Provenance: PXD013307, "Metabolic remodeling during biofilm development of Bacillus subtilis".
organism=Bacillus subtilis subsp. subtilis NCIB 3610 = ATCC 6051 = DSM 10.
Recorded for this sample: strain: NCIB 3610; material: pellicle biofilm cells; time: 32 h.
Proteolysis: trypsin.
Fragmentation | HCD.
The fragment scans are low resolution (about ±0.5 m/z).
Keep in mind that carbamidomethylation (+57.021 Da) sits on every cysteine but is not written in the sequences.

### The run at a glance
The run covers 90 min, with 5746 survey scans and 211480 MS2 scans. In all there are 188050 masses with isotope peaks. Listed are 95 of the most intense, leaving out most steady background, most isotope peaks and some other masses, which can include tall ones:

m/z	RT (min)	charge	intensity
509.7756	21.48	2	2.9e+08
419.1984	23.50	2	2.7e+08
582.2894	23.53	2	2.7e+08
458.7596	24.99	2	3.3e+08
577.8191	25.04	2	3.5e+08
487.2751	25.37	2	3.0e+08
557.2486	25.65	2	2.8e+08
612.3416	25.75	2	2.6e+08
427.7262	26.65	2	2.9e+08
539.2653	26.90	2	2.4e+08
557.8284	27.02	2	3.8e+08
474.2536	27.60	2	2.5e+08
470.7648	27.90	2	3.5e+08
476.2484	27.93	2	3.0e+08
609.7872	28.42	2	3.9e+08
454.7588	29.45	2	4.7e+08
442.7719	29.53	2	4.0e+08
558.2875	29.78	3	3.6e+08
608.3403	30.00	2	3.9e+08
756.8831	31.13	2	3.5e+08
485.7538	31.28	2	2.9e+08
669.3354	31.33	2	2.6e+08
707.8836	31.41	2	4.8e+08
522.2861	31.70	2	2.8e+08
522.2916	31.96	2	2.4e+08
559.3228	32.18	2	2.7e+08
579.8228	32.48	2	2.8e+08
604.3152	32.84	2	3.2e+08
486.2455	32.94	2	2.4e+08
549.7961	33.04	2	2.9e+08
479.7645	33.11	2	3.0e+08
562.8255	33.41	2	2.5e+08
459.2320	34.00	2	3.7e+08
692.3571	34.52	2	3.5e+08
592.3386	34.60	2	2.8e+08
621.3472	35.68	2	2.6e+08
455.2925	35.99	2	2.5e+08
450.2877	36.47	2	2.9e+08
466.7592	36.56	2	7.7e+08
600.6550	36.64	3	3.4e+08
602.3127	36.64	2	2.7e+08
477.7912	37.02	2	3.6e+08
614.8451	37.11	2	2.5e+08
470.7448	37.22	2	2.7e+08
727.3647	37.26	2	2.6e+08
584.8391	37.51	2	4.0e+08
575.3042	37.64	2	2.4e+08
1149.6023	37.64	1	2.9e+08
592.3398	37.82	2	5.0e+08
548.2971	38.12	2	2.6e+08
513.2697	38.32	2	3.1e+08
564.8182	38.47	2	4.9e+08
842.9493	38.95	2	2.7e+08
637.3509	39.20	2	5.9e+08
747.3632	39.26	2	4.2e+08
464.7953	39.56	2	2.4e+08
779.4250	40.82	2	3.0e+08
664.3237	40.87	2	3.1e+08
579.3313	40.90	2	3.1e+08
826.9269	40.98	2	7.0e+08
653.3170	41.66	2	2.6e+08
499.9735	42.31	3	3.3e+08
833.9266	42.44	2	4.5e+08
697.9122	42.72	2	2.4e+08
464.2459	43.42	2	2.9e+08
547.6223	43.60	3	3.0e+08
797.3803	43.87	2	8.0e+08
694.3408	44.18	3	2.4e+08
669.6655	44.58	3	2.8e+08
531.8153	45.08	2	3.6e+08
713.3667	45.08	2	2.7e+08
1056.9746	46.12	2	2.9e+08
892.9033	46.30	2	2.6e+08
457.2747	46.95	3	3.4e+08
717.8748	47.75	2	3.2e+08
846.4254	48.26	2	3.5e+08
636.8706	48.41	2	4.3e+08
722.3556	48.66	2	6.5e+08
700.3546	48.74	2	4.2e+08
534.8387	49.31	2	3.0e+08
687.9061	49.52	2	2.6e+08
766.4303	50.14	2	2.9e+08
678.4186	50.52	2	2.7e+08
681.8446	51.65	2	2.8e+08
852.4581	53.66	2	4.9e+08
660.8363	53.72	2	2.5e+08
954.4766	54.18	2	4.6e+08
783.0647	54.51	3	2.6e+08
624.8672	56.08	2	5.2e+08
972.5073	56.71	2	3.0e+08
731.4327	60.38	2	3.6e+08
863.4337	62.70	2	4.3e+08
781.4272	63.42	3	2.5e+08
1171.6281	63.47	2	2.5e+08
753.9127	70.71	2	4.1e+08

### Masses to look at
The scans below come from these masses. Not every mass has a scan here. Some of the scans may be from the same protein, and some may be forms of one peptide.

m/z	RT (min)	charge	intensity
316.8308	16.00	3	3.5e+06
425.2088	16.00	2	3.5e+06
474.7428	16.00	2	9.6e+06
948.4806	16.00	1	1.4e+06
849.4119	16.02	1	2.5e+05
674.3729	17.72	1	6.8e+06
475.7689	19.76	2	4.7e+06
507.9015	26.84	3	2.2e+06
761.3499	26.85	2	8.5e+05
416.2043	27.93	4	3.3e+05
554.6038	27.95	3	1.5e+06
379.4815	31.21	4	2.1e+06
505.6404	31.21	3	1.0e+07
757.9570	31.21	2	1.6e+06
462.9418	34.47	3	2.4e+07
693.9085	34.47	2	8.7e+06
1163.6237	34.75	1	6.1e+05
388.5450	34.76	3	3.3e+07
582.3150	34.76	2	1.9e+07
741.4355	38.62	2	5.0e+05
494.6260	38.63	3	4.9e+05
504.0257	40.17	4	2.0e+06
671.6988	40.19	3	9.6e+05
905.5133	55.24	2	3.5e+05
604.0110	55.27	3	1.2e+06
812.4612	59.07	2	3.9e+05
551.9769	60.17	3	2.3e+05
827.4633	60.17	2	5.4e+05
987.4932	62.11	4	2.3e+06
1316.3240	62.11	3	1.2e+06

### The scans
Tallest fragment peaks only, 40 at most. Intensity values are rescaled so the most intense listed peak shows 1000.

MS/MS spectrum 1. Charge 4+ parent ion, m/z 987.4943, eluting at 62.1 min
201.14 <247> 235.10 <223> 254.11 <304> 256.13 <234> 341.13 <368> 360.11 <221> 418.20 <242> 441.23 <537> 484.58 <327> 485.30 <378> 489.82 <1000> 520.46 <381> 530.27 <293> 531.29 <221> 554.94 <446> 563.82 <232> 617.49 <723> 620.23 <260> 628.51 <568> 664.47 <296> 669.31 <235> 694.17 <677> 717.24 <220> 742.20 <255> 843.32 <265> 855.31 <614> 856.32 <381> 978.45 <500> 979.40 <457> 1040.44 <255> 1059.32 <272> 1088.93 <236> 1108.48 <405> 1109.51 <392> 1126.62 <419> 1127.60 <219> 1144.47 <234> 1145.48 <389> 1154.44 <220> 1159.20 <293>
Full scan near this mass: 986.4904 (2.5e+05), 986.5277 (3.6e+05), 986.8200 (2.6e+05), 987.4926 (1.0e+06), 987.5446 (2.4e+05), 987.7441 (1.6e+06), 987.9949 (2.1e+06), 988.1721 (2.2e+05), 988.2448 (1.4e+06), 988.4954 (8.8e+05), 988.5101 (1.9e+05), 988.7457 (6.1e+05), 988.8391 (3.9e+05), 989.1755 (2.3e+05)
Assignment: HPYTWGLLASMPTLESSGEEELTAIPGTPPDLTNPPK, 90%
From: Oligopeptide transport ATP-binding protein OppD (oppD, P24136)
Annotation:
* 341.13 = y3 +PPK
* 669.31 = y6 +LTN
* 441.23 = y8^2 +PD
* 978.45 = y9 +P
* 489.82 = y9^2
* 617.49 = y12^2 +PGT
* 235.10 = b2 +HP
* 742.20 = b6
* 855.31 = b7 +L
* 484.58 = b8^2 +L
* 520.46 = b9^2 +A
* 1126.62 = b10 +S
* 563.82 = b10^2
* 1108.48 = b10-H2O
* 856.32 = b7 13C
* 1127.60 = b10 13C

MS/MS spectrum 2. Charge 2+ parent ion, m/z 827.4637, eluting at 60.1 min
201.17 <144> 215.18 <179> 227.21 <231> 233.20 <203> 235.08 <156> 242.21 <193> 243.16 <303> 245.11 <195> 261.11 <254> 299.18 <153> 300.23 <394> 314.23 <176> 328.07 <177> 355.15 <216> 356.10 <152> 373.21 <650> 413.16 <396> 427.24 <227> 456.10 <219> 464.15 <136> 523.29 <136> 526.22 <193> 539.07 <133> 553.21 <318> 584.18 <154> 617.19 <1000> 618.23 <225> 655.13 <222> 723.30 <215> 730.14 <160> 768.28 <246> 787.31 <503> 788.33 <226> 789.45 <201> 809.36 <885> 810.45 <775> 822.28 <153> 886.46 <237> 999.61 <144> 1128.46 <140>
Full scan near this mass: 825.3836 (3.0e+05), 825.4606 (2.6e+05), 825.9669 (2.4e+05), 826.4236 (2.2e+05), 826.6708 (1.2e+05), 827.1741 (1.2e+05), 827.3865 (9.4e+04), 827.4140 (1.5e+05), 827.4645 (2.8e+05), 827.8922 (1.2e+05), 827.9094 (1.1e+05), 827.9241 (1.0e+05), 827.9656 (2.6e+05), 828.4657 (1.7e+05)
Assignment: AVELLELVGIPM[+15.9949]PEK, 99%
From: Oligopeptide transport ATP-binding protein OppD (oppD, P24136)
Annotation:
* 373.21 = y3 +PEK
* 617.19 = y5 +PM[+15.9949]
* 730.14 = y6 +I
* 787.31 = y7 +G
* 886.46 = y8 +V
* 999.61 = y9 +L
* 1128.46 = y10 +E
* 300.23 = b3 +AVE
* 413.16 = b4 +L
* 526.22 = b5 +L
* 655.13 = b6 +E
* 768.28 = b7 +L
* 355.15 = y3-H2O
* 618.23 = y5 13C
* 788.33 = y7 13C

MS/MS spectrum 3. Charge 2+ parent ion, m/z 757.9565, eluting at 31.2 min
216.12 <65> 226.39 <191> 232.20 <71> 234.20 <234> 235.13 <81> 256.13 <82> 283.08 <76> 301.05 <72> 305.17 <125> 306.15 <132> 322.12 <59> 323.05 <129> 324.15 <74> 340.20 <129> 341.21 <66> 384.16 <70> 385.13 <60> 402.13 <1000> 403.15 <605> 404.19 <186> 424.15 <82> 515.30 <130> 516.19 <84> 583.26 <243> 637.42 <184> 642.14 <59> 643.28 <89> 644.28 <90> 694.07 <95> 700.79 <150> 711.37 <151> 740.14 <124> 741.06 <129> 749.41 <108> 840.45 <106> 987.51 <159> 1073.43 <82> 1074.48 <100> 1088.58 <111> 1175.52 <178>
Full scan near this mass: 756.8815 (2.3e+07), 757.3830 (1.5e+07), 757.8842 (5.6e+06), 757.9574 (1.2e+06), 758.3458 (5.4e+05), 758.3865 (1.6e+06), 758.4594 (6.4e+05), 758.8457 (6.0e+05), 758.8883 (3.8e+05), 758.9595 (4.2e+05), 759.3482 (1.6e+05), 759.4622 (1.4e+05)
Assignment: KLANTFEKPVLVR, 99%
From: Oligopeptide transport ATP-binding protein OppD (oppD, P24136)
Annotation:
* 583.26 = y5
* 711.37 = y6 +K
* 840.45 = y7 +E
* 987.51 = y8 +F
* 1088.58 = y9 +T
* 637.42 = y11^2 +AN
* 694.07 = y12^2 +L
* 515.30 = b9^2
* 256.13 = y2-H2O

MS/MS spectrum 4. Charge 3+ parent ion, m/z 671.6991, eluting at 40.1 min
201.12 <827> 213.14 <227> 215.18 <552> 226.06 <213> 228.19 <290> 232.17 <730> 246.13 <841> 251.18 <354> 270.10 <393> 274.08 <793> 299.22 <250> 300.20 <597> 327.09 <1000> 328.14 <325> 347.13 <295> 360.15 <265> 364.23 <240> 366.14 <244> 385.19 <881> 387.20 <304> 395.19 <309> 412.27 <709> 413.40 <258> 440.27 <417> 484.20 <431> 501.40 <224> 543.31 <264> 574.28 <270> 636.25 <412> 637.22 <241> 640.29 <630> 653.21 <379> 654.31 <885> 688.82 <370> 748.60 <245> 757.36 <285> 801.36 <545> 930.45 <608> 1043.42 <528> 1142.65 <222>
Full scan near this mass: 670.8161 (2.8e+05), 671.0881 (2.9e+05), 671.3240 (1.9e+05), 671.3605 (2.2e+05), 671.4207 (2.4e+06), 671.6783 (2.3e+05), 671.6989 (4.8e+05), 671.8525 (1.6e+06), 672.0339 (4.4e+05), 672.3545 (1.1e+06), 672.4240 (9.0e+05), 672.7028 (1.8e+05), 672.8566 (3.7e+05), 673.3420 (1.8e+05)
Assignment: SWLLHPDAPKVEPPEAVK, 90%
From: Oligopeptide transport ATP-binding protein OppD (oppD, P24136)
Annotation:
* 246.13 = y2 +VK
* 543.31 = y5 +PEA
* 640.29 = y6 +P
* 385.19 = y7^2 +E
* 688.82 = y13^2
* 757.36 = y14^2 +H
* 274.08 = b2 +SW
* 387.20 = b3 +L
* 228.19 = y2-H2O
* 299.22 = y3-H2O
* 748.60 = y14-H2O^2
* 574.28 = y11-NH3^2 or y11-H2O^2

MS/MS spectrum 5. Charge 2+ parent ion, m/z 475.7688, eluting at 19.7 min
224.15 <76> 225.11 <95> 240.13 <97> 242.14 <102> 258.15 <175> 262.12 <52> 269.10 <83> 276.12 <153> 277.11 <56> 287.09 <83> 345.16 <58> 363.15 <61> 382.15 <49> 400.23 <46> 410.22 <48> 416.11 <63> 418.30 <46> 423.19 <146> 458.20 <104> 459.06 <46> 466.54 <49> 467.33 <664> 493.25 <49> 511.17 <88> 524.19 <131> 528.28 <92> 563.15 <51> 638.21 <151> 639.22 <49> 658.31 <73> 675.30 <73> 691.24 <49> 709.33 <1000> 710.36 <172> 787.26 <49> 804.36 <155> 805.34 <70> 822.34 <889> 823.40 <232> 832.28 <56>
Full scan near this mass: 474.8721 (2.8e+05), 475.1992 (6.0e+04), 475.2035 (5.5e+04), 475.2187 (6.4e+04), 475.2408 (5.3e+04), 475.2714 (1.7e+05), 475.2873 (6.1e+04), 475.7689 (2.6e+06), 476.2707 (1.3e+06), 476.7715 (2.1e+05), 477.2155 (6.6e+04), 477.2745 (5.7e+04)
Against scan 3, this peptide measures about 564.38 Da lighter. Shifted by that mass: that scan's y7 to 276.12 (y2 here), y8 to 423.19 (y3 here), y9 to 524.19 (y4 here).
Assignment: KLANTFEK, 99%
From: Oligopeptide transport ATP-binding protein OppD (oppD, P24136)
Annotation:
* 276.12 = y2 +EK
* 423.19 = y3 +F
* 524.19 = y4 +T
* 638.21 = y5 +N
* 709.33 = y6 +A
* 822.34 = y7 +L
* 242.14 = b2 +KL
* 528.28 = b5 +ANT
* 675.30 = b6 +F
* 804.36 = b7 +E
* 258.15 = y2-H2O
* 691.24 = y6-H2O
* 224.15 = b2-H2O
* 225.11 = b2-NH3
* 410.22 = b4-NH3
* 511.17 = b5-NH3
* 658.31 = b6-NH3
* 787.26 = b7-NH3
* 639.22 = y5 13C
* 710.36 = y6 13C
* 823.40 = y7 13C

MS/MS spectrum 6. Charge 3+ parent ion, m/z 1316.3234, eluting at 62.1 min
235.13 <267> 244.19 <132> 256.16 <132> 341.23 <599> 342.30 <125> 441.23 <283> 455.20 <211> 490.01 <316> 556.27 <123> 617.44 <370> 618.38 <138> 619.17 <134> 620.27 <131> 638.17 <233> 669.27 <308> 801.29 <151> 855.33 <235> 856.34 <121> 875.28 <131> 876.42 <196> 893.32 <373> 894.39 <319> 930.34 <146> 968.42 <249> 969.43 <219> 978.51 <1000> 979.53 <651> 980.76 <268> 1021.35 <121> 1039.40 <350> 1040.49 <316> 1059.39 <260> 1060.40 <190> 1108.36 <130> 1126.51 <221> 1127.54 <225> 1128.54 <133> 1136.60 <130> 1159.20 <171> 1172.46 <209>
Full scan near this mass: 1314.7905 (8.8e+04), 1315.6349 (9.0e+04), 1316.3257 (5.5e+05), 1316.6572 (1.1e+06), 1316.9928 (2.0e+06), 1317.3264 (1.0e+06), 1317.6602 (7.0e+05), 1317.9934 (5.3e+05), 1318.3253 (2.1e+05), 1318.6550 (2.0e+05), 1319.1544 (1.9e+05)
The same neutral mass as scan 1, in a different charge state and at about the same time. The peaks in common include that scan's b7, b10, y3, y6, y8^2, y9, y9^2 and y12^2.
Assignment: HPYTWGLLASMPTLESSGEEELTAIPGTPPDLTNPPK, 90%
From: Oligopeptide transport ATP-binding protein OppD (oppD, P24136)
Annotation:
* 244.19 = y2 +PK
* 341.23 = y3 +P
* 455.20 = y4 +N
* 556.27 = y5 +T
* 669.27 = y6 +L
* 441.23 = y8^2 +PD
* 978.51 = y9 +P
* 490.01 = y9^2
* 1136.60 = y11 +GT
* 617.44 = y12^2 +P
* 235.13 = b2 +HP
* 855.33 = b7
* 968.42 = b8 +L
* 1039.40 = b9 +A
* 1126.51 = b10 +S
* 893.32 = b16^2
* 856.34 = b7 13C
* 979.53 = y9 13C

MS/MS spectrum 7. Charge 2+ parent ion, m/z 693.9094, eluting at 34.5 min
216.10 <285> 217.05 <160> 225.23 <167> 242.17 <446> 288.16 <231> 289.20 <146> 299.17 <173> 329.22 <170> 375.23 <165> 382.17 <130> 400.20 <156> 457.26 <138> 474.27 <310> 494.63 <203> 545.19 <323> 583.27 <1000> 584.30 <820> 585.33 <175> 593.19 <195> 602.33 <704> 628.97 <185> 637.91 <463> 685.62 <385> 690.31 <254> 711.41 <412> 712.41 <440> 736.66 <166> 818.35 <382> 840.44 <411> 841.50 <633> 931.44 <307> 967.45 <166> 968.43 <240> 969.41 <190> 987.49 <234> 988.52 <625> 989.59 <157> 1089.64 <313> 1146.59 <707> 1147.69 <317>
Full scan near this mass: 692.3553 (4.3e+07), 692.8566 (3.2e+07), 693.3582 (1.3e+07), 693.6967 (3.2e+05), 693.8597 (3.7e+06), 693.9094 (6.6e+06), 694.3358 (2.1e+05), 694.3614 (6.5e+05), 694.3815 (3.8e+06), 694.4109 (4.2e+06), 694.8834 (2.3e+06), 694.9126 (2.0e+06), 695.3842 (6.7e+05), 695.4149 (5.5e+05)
Compared with scan 3, this peptide measures about 128.09 Da lighter. Recurring here: scan 3's y5, y6, y7 and y8.
Assignment: LANTFEKPVLVR, 99%
From: Oligopeptide transport ATP-binding protein OppD (oppD, P24136)
Annotation:
* 583.27 = y5
* 711.41 = y6 +K
* 840.44 = y7 +E
* 987.49 = y8 +F
* 494.63 = y8^2
* 545.19 = y9^2 +T
* 602.33 = y10^2 +N
* 299.17 = b3 +LAN
* 400.20 = b4 +T
* 382.17 = b4-H2O

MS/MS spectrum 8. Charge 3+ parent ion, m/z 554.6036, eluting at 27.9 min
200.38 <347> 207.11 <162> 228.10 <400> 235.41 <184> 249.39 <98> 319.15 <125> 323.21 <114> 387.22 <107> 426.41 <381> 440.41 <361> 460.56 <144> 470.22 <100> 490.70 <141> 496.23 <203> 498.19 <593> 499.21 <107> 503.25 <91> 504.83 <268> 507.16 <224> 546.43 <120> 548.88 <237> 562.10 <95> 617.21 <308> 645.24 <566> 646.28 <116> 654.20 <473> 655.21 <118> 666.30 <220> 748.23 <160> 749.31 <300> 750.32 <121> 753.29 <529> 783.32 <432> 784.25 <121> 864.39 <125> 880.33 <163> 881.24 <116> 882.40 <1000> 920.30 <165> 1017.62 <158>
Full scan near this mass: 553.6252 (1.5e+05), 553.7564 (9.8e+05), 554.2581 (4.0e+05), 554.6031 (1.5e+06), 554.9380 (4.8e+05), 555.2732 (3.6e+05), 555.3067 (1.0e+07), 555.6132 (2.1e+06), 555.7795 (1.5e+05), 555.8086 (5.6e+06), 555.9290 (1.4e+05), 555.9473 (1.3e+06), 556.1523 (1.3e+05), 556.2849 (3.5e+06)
Assignment: RVNQFPHEFSGGMR, 99%
From: Oligopeptide transport ATP-binding protein OppD (oppD, P24136)
Annotation:
* 507.16 = y5
* 654.20 = y6 +F
* 783.32 = y7 +E
* 920.30 = y8 +H
* 460.56 = y8^2
* 753.29 = y13^2
* 498.19 = b4
* 645.24 = b5 +F
* 323.21 = b5^2
* 440.41 = b7^2 +PH
* 504.83 = b8^2 +E
* 228.10 = a2
* 470.22 = a4
* 548.88 = precursor-H2O^3
* 499.21 = b4 13C
* 646.28 = b5 13C
* 655.21 = y6 13C
* 784.25 = y7 13C

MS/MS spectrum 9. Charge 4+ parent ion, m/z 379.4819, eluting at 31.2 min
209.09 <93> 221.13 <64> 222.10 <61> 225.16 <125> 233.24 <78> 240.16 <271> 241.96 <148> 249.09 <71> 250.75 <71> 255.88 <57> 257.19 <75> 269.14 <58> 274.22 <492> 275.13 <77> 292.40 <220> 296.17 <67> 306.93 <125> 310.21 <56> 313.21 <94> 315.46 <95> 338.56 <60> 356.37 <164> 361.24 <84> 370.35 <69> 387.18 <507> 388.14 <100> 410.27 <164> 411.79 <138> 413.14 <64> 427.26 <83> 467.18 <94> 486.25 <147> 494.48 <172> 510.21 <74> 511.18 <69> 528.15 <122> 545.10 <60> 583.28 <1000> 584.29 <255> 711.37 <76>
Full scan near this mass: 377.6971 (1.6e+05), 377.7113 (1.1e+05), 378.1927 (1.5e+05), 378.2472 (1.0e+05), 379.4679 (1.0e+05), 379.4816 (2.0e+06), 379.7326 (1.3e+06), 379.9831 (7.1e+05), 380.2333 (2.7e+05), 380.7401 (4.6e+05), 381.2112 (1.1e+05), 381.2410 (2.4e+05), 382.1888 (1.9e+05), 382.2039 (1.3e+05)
Against scan 7, the neutral mass is about 128.09 Da heavier. Recurring here: that scan's y5, y6, y8^2 and y9^2. Moved by the same mass: scan 7's b3 to 427.26 (b4 here), b4 to 528.15 (b5 here).
Assignment: KLANTFEKPVLVR, 99%
From: Oligopeptide transport ATP-binding protein OppD (oppD, P24136)
Annotation:
* 274.22 = y2 +VR
* 387.18 = y3 +L
* 486.25 = y4 +V
* 583.28 = y5 +P
* 292.40 = y5^2
* 711.37 = y6 +K
* 356.37 = y6^2
* 494.48 = y8^2 +FE
* 545.10 = y9^2 +T
* 241.96 = b2 +KL
* 313.21 = b3 +A
* 427.26 = b4 +N
* 528.15 = b5 +T
* 467.18 = b8^2 +FEK
* 411.79 = y7-H2O^2
* 225.16 = b2-NH3
* 296.17 = b3-NH3
* 510.21 = b5-H2O
* 388.14 = y3 13C
* 584.29 = y5 13C

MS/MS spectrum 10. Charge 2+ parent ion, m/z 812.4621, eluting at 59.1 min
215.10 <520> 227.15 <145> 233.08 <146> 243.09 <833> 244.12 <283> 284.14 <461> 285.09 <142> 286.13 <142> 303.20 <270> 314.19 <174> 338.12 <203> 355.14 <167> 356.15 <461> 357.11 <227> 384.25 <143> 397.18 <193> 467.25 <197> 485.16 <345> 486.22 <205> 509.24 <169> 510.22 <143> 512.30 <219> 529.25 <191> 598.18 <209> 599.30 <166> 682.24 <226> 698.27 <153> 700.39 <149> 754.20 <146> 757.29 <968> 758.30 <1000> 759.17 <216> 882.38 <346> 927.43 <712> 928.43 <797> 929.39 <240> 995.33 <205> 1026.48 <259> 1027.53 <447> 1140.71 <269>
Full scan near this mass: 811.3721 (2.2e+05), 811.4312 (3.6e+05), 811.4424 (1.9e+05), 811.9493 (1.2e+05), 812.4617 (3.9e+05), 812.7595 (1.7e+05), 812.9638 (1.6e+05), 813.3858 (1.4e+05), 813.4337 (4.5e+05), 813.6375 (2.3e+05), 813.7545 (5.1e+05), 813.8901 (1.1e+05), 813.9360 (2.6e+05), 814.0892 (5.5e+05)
Assignment: ELLELVGIPMPEKR, 99%
From: Oligopeptide transport ATP-binding protein OppD (oppD, P24136)
Annotation:
* 303.20 = y2 +KR
* 529.25 = y4 +PE
* 757.29 = y6 +PM
* 927.43 = y8 +GI
* 1026.48 = y9 +V
* 243.09 = b2 +EL
* 356.15 = b3 +L
* 485.16 = b4 +E
* 598.18 = b5 +L
* 512.30 = y4-NH3
* 338.12 = b3-H2O
* 467.25 = b4-H2O
* 215.10 = a2

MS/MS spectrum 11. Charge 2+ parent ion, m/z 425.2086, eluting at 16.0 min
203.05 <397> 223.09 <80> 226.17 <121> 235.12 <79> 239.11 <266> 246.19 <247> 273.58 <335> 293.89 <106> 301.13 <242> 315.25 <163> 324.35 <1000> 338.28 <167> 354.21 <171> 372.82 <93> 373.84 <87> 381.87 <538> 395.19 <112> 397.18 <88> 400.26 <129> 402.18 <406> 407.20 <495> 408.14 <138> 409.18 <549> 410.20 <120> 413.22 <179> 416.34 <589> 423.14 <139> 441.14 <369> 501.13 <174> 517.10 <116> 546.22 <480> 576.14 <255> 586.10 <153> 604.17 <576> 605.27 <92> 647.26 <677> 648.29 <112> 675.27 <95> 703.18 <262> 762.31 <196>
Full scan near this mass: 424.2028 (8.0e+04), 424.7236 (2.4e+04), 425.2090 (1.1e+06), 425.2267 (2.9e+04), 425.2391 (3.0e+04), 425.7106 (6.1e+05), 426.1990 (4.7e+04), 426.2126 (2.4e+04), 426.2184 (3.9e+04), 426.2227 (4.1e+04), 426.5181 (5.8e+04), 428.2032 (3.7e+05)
Assignment: SDTHYVK, 99%
From: Oligopeptide transport ATP-binding protein OppD (oppD, P24136)
Annotation:
* 246.19 = y2 +VK
* 409.18 = y3 +Y
* 546.22 = y4 +H
* 273.58 = y4^2
* 647.26 = y5 +T
* 324.35 = y5^2
* 762.31 = y6 +D
* 381.87 = y6^2
* 203.05 = b2 +SD
* 441.14 = b4 +TH
* 604.17 = b5 +Y
* 703.18 = b6 +V
* 423.14 = b4-H2O
* 586.10 = b5-H2O
* 576.14 = a5
* 675.27 = a6
* 416.34 = precursor-H2O^2
* 410.20 = y3 13C
* 605.27 = b5 13C
* 648.29 = y5 13C

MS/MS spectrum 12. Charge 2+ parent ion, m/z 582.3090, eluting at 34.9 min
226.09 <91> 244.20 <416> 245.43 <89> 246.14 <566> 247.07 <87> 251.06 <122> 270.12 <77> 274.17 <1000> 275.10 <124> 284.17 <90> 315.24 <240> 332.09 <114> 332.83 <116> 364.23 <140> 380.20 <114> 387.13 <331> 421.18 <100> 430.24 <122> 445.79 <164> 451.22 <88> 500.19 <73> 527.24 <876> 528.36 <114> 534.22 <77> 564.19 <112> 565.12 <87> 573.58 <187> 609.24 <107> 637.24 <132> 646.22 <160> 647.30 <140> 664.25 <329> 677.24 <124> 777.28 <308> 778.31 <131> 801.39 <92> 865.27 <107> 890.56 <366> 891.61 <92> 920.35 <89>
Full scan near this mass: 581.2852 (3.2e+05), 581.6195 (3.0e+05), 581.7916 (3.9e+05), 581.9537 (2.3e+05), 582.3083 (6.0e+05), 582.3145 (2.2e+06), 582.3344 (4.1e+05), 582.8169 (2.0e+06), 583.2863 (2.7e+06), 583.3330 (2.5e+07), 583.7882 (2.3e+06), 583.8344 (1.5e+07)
Relative to scan 4, the neutral mass is about 849.47 Da lighter. Shared peaks include scan 4's b2 and b3. Shifted by that mass, divided by the ion's charge: scan 4's y14^2 to 332.83 (y6^2 here).
Assignment: SWLLHPDAPK, 90%
From: Oligopeptide transport ATP-binding protein OppD (oppD, P24136)
Annotation:
* 244.20 = y2 +PK
* 315.24 = y3 +A
* 430.24 = y4 +D
* 527.24 = y5 +P
* 664.25 = y6 +H
* 332.83 = y6^2
* 777.28 = y7 +L
* 890.56 = y8 +L
* 445.79 = y8^2
* 274.17 = b2 +SW
* 387.13 = b3 +L
* 500.19 = b4 +L
* 637.24 = b5 +H
* 920.35 = b8 +PDA
* 226.09 = y2-H2O
* 646.22 = y6-H2O
* 246.14 = a2
* 573.58 = precursor-H2O^2
* 528.36 = y5 13C
* 778.31 = y7 13C
* 891.61 = y8 13C

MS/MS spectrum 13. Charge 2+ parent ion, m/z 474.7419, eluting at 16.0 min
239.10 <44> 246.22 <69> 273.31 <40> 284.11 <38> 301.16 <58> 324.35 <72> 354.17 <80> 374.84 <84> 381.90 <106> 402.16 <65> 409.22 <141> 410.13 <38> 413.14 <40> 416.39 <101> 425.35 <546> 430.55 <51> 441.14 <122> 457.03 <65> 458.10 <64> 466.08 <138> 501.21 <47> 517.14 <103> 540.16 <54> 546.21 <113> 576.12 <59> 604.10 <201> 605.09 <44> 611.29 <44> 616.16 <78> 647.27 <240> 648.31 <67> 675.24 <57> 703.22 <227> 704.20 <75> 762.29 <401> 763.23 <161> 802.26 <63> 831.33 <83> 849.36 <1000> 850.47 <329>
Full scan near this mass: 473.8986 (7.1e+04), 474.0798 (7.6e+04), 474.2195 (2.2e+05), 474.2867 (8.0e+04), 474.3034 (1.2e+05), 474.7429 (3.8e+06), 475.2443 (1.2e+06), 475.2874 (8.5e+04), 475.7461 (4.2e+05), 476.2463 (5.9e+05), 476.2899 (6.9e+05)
Relative to scan 11, this peptide measures about 99.07 Da heavier. The two peak together, so the shorter may have broken off the longer in the ion source. Shared peaks include that scan's y2, y3, y4, y5, y6 and y6^2. Moved by the same mass: that scan's b4 to 540.16 (b5 here), b5 to 703.22 (b6 here), b6 to 802.26 (b7 here).
Assignment: VSDTHYVK, 99%
From: Oligopeptide transport ATP-binding protein OppD (oppD, P24136)
Annotation:
* 246.22 = y2 +VK
* 409.22 = y3 +Y
* 546.21 = y4 +H
* 647.27 = y5 +T
* 762.29 = y6 +D
* 381.90 = y6^2
* 849.36 = y7 +S
* 425.35 = y7^2
* 540.16 = b5
* 703.22 = b6 +Y
* 802.26 = b7 +V
* 831.33 = y7-H2O
* 284.11 = b3-H2O
* 675.24 = a6
* 410.13 = y3 13C
* 648.31 = y5 13C
* 704.20 = b6 13C
* 763.23 = y6 13C
* 850.47 = y7 13C

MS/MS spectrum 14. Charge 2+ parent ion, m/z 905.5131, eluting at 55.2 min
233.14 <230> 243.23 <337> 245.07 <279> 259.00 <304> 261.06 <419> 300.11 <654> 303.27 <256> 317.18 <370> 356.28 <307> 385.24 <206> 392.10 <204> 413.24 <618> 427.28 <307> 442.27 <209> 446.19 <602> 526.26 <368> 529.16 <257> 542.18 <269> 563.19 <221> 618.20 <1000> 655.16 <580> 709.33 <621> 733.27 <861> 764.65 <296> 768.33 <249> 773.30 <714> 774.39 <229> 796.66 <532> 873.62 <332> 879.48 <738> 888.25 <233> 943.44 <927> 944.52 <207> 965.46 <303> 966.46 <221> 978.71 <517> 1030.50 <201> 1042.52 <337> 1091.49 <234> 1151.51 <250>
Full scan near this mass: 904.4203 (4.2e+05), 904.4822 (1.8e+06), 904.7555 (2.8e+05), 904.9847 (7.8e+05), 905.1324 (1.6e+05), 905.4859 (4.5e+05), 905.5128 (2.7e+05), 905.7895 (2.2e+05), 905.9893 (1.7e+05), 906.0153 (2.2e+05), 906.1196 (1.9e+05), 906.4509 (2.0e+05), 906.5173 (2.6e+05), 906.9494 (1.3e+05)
Against scan 2, the neutral mass is about 156.10 Da heavier. The peaks in common include that scan's b3, b4, b5, b6 and b7. Moved by the same mass: scan 2's y3 to 529.16 (y4 here), y5 to 773.30 (y6 here), y7 to 943.44 (y8 here), y8 to 1042.52 (y9 here).
Assignment: AVELLELVGIPM[+15.9949]PEKR, 99%
From: Oligopeptide transport ATP-binding protein OppD (oppD, P24136)
Annotation:
* 303.27 = y2 +KR
* 529.16 = y4 +PE
* 773.30 = y6 +PM[+15.9949]
* 943.44 = y8 +GI
* 1042.52 = y9 +V
* 300.11 = b3 +AVE
* 413.24 = b4 +L
* 526.26 = b5 +L
* 655.16 = b6 +E
* 768.33 = b7 +L
* 385.24 = a4
* 774.39 = y6 13C
* 944.52 = y8 13C

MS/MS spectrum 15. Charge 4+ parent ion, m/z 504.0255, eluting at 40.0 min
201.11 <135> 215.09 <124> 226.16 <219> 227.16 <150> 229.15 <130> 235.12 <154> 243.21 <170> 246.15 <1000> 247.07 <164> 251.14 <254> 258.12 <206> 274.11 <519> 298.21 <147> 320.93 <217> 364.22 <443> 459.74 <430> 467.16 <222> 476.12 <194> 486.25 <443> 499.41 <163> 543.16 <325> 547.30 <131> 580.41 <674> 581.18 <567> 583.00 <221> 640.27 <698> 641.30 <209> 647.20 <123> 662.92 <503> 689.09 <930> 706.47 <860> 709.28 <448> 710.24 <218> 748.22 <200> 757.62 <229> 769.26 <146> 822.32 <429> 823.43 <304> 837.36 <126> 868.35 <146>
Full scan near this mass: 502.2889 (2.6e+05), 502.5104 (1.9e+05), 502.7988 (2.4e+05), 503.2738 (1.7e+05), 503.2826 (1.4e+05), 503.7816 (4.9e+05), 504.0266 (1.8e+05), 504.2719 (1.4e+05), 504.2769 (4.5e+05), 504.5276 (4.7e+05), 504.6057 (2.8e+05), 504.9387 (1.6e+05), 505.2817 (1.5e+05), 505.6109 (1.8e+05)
Same neutral mass as scan 4, in a different charge state and at about the same time. Shared peaks include scan 4's b2, y2, y5, y6, y13^2 and y14^2.
Assignment: SWLLHPDAPKVEPPEAVK, 99%
From: Oligopeptide transport ATP-binding protein OppD (oppD, P24136)
Annotation:
* 246.15 = y2 +VK
* 543.16 = y5 +PEA
* 640.27 = y6 +P
* 320.93 = y6^2
* 769.26 = y7 +E
* 868.35 = y8 +V
* 547.30 = y10^2 +PK
* 583.00 = y11^2 +A
* 689.09 = y13^2 +PD
* 459.74 = y13^3
* 757.62 = y14^2 +H
* 274.11 = b2 +SW
* 229.15 = y2-NH3
* 641.30 = y6 13C

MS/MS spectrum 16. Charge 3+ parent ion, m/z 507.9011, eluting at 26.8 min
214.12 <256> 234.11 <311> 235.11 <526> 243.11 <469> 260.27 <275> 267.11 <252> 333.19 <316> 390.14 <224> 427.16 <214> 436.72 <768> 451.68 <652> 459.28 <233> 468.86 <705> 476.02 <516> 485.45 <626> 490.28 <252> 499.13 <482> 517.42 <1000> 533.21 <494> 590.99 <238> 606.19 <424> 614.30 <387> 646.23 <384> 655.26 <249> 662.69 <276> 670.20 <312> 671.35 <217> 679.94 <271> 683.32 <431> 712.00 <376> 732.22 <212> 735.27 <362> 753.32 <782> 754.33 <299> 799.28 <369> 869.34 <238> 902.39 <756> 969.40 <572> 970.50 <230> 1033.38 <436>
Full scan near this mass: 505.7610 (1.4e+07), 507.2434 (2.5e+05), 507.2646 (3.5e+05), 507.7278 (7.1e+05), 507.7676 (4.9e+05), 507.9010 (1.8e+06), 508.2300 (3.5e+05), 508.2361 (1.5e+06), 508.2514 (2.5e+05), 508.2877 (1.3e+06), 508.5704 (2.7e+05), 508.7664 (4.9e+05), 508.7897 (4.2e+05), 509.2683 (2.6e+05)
Assignment: VNQFPHEFSGGM[+15.9949]R, 99%
From: Oligopeptide transport ATP-binding protein OppD (oppD, P24136)
Annotation:
* 670.20 = y6
* 799.28 = y7 +E
* 468.86 = y8^2 +H
* 1033.38 = y9 +P
* 517.42 = y9^2
* 590.99 = y10^2 +F
* 655.26 = y11^2 +Q
* 712.00 = y12^2 +N
* 214.12 = b2 +VN
* 427.16 = b7^2

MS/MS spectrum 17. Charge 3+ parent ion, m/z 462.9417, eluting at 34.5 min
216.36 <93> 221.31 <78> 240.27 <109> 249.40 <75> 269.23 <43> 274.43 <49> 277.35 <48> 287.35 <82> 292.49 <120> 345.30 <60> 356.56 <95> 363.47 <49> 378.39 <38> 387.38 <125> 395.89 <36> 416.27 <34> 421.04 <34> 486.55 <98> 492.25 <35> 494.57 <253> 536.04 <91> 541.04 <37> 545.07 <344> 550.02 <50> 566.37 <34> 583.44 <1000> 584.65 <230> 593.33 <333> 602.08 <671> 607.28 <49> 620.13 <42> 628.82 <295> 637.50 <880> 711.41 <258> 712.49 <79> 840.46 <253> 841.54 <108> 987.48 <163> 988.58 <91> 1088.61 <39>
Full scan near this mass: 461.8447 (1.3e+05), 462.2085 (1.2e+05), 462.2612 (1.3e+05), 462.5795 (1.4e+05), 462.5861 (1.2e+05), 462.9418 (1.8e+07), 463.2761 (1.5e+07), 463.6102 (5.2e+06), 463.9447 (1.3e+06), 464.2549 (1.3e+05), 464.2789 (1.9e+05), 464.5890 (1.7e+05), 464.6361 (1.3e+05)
Same neutral mass as scan 7, in a different charge state and at about the same time. Recurring here: scan 7's y5, y6, y7, y8, y8^2, y9^2 and y10^2.
Assignment: LANTFEKPVLVR, 99%
From: Oligopeptide transport ATP-binding protein OppD (oppD, P24136)
Annotation:
* 387.38 = y3 +LVR
* 486.55 = y4 +V
* 583.44 = y5 +P
* 292.49 = y5^2
* 711.41 = y6 +K
* 356.56 = y6^2
* 840.46 = y7 +E
* 421.04 = y7^2
* 987.48 = y8 +F
* 494.57 = y8^2
* 1088.61 = y9 +T
* 545.07 = y9^2
* 602.08 = y10^2 +N
* 637.50 = y11^2 +A
* 566.37 = y5-NH3
* 536.04 = y9-H2O^2
* 593.33 = y10-NH3^2 or y10-H2O^2
* 628.82 = y11-NH3^2 or y11-H2O^2
* 712.49 = y6 13C
* 841.54 = y7 13C
* 988.58 = y8 13C

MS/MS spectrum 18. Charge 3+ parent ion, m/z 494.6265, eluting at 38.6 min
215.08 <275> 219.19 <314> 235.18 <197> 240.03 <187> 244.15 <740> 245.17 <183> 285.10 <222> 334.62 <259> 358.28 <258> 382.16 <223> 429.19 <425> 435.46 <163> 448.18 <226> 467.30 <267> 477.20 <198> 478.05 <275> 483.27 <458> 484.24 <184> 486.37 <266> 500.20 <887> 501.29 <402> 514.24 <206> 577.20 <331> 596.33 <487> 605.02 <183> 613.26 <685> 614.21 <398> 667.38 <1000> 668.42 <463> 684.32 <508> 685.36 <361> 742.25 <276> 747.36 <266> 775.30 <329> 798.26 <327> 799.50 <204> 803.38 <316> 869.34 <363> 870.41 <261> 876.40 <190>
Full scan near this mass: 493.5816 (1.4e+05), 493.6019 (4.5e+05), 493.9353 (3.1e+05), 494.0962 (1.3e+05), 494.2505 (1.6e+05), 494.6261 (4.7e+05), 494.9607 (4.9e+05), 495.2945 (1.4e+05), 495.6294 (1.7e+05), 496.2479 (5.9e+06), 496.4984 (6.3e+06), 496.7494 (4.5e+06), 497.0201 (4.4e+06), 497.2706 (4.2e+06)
Assignment: QRVVIAMALAANPK, 99%
From: Oligopeptide transport ATP-binding protein OppD (oppD, P24136)
Annotation:
* 244.15 = y2 +PK
* 358.28 = y3 +N
* 429.19 = y4 +A
* 215.08 = y4^2
* 500.20 = y5 +A
* 613.26 = y6 +L
* 684.32 = y7 +A
* 285.10 = b2 +QR
* 483.27 = b4 +VV
* 596.33 = b5 +I
* 667.38 = b6 +A
* 869.34 = b8 +MA
* 435.46 = b8^2
* 334.62 = b6^2 or y7-NH3^2
* 484.24 = b4 13C
* 501.29 = y5 13C
* 870.41 = b8 13C

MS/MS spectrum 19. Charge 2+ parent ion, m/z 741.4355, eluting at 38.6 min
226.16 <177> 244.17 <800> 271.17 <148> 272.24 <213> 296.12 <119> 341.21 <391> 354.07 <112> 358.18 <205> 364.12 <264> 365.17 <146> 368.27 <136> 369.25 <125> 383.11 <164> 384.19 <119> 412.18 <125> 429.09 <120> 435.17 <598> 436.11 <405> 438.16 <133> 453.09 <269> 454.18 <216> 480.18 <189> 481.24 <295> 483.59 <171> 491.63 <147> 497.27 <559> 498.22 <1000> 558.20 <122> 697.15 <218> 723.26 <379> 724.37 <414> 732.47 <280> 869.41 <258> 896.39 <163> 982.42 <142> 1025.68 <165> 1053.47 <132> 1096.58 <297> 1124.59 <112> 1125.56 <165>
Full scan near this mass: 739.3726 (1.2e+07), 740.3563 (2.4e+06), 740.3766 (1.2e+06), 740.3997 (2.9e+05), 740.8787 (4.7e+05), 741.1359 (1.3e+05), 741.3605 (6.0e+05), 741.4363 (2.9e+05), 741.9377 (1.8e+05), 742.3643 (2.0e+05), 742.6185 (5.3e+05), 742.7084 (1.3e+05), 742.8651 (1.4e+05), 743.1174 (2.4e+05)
The same neutral mass as scan 18, at another charge and at about the same time. Recurring here: that scan's b8, b8^2, y2, y3 and y4.
Assignment: QRVVIAMALAANPK, 99%
From: Oligopeptide transport ATP-binding protein OppD (oppD, P24136)
Annotation:
* 244.17 = y2 +PK
* 358.18 = y3 +N
* 429.09 = y4 +A
* 869.41 = b8
* 435.17 = b8^2
* 1053.47 = b10 +LA
* 1124.59 = b11 +A
* 226.16 = y2-H2O
* 341.21 = y3-NH3
* 412.18 = y4-NH3
* 982.42 = b9 or y10-NH3
* 732.47 = precursor-H2O^2

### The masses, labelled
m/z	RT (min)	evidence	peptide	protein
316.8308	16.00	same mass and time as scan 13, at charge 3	VSDTHYVK	oppD
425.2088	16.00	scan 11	SDTHYVK	oppD
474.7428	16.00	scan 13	VSDTHYVK	oppD
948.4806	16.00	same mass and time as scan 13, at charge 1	VSDTHYVK	oppD
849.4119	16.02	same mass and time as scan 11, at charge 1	SDTHYVK	oppD
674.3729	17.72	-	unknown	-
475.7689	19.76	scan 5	KLANTFEK	oppD
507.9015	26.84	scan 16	VNQFPHEFSGGM[+15.9949]R	oppD
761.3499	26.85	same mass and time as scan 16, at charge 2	VNQFPHEFSGGM[+15.9949]R	oppD
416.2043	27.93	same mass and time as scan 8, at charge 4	RVNQFPHEFSGGMR	oppD
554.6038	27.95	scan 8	RVNQFPHEFSGGMR	oppD
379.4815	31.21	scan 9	KLANTFEKPVLVR	oppD
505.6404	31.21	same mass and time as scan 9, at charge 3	KLANTFEKPVLVR	oppD
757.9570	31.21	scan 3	KLANTFEKPVLVR	oppD
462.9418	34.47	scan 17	LANTFEKPVLVR	oppD
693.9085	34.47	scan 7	LANTFEKPVLVR	oppD
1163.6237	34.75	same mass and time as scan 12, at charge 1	SWLLHPDAPK	oppD
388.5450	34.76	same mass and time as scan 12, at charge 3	SWLLHPDAPK	oppD
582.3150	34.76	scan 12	SWLLHPDAPK	oppD
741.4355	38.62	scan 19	QRVVIAMALAANPK	oppD
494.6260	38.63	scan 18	QRVVIAMALAANPK	oppD
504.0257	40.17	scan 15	SWLLHPDAPKVEPPEAVK	oppD
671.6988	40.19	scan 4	SWLLHPDAPKVEPPEAVK	oppD
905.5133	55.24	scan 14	AVELLELVGIPM[+15.9949]PEKR	oppD
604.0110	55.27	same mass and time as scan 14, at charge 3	AVELLELVGIPM[+15.9949]PEKR	oppD
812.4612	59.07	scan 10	ELLELVGIPMPEKR	oppD
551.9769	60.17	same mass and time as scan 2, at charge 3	AVELLELVGIPM[+15.9949]PEK	oppD
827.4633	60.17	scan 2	AVELLELVGIPM[+15.9949]PEK	oppD
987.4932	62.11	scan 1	HPYTWGLLASMPTLESSGEEELTAIPGTPPDLTNPPK	oppD
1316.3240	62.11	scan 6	HPYTWGLLASMPTLESSGEEELTAIPGTPPDLTNPPK	oppD

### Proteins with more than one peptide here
- Scans 1, 2, 3, 4, 5, 6, 7, 8, 9, 10, 11, 12, 13, 14, 15, 16, 17, 18 and 19: 14 peptides of Oligopeptide transport ATP-binding protein OppD (oppD, P24136). These scans cover residues 136-178, 252-288, 313-338 and 343-355 of its 358 residues.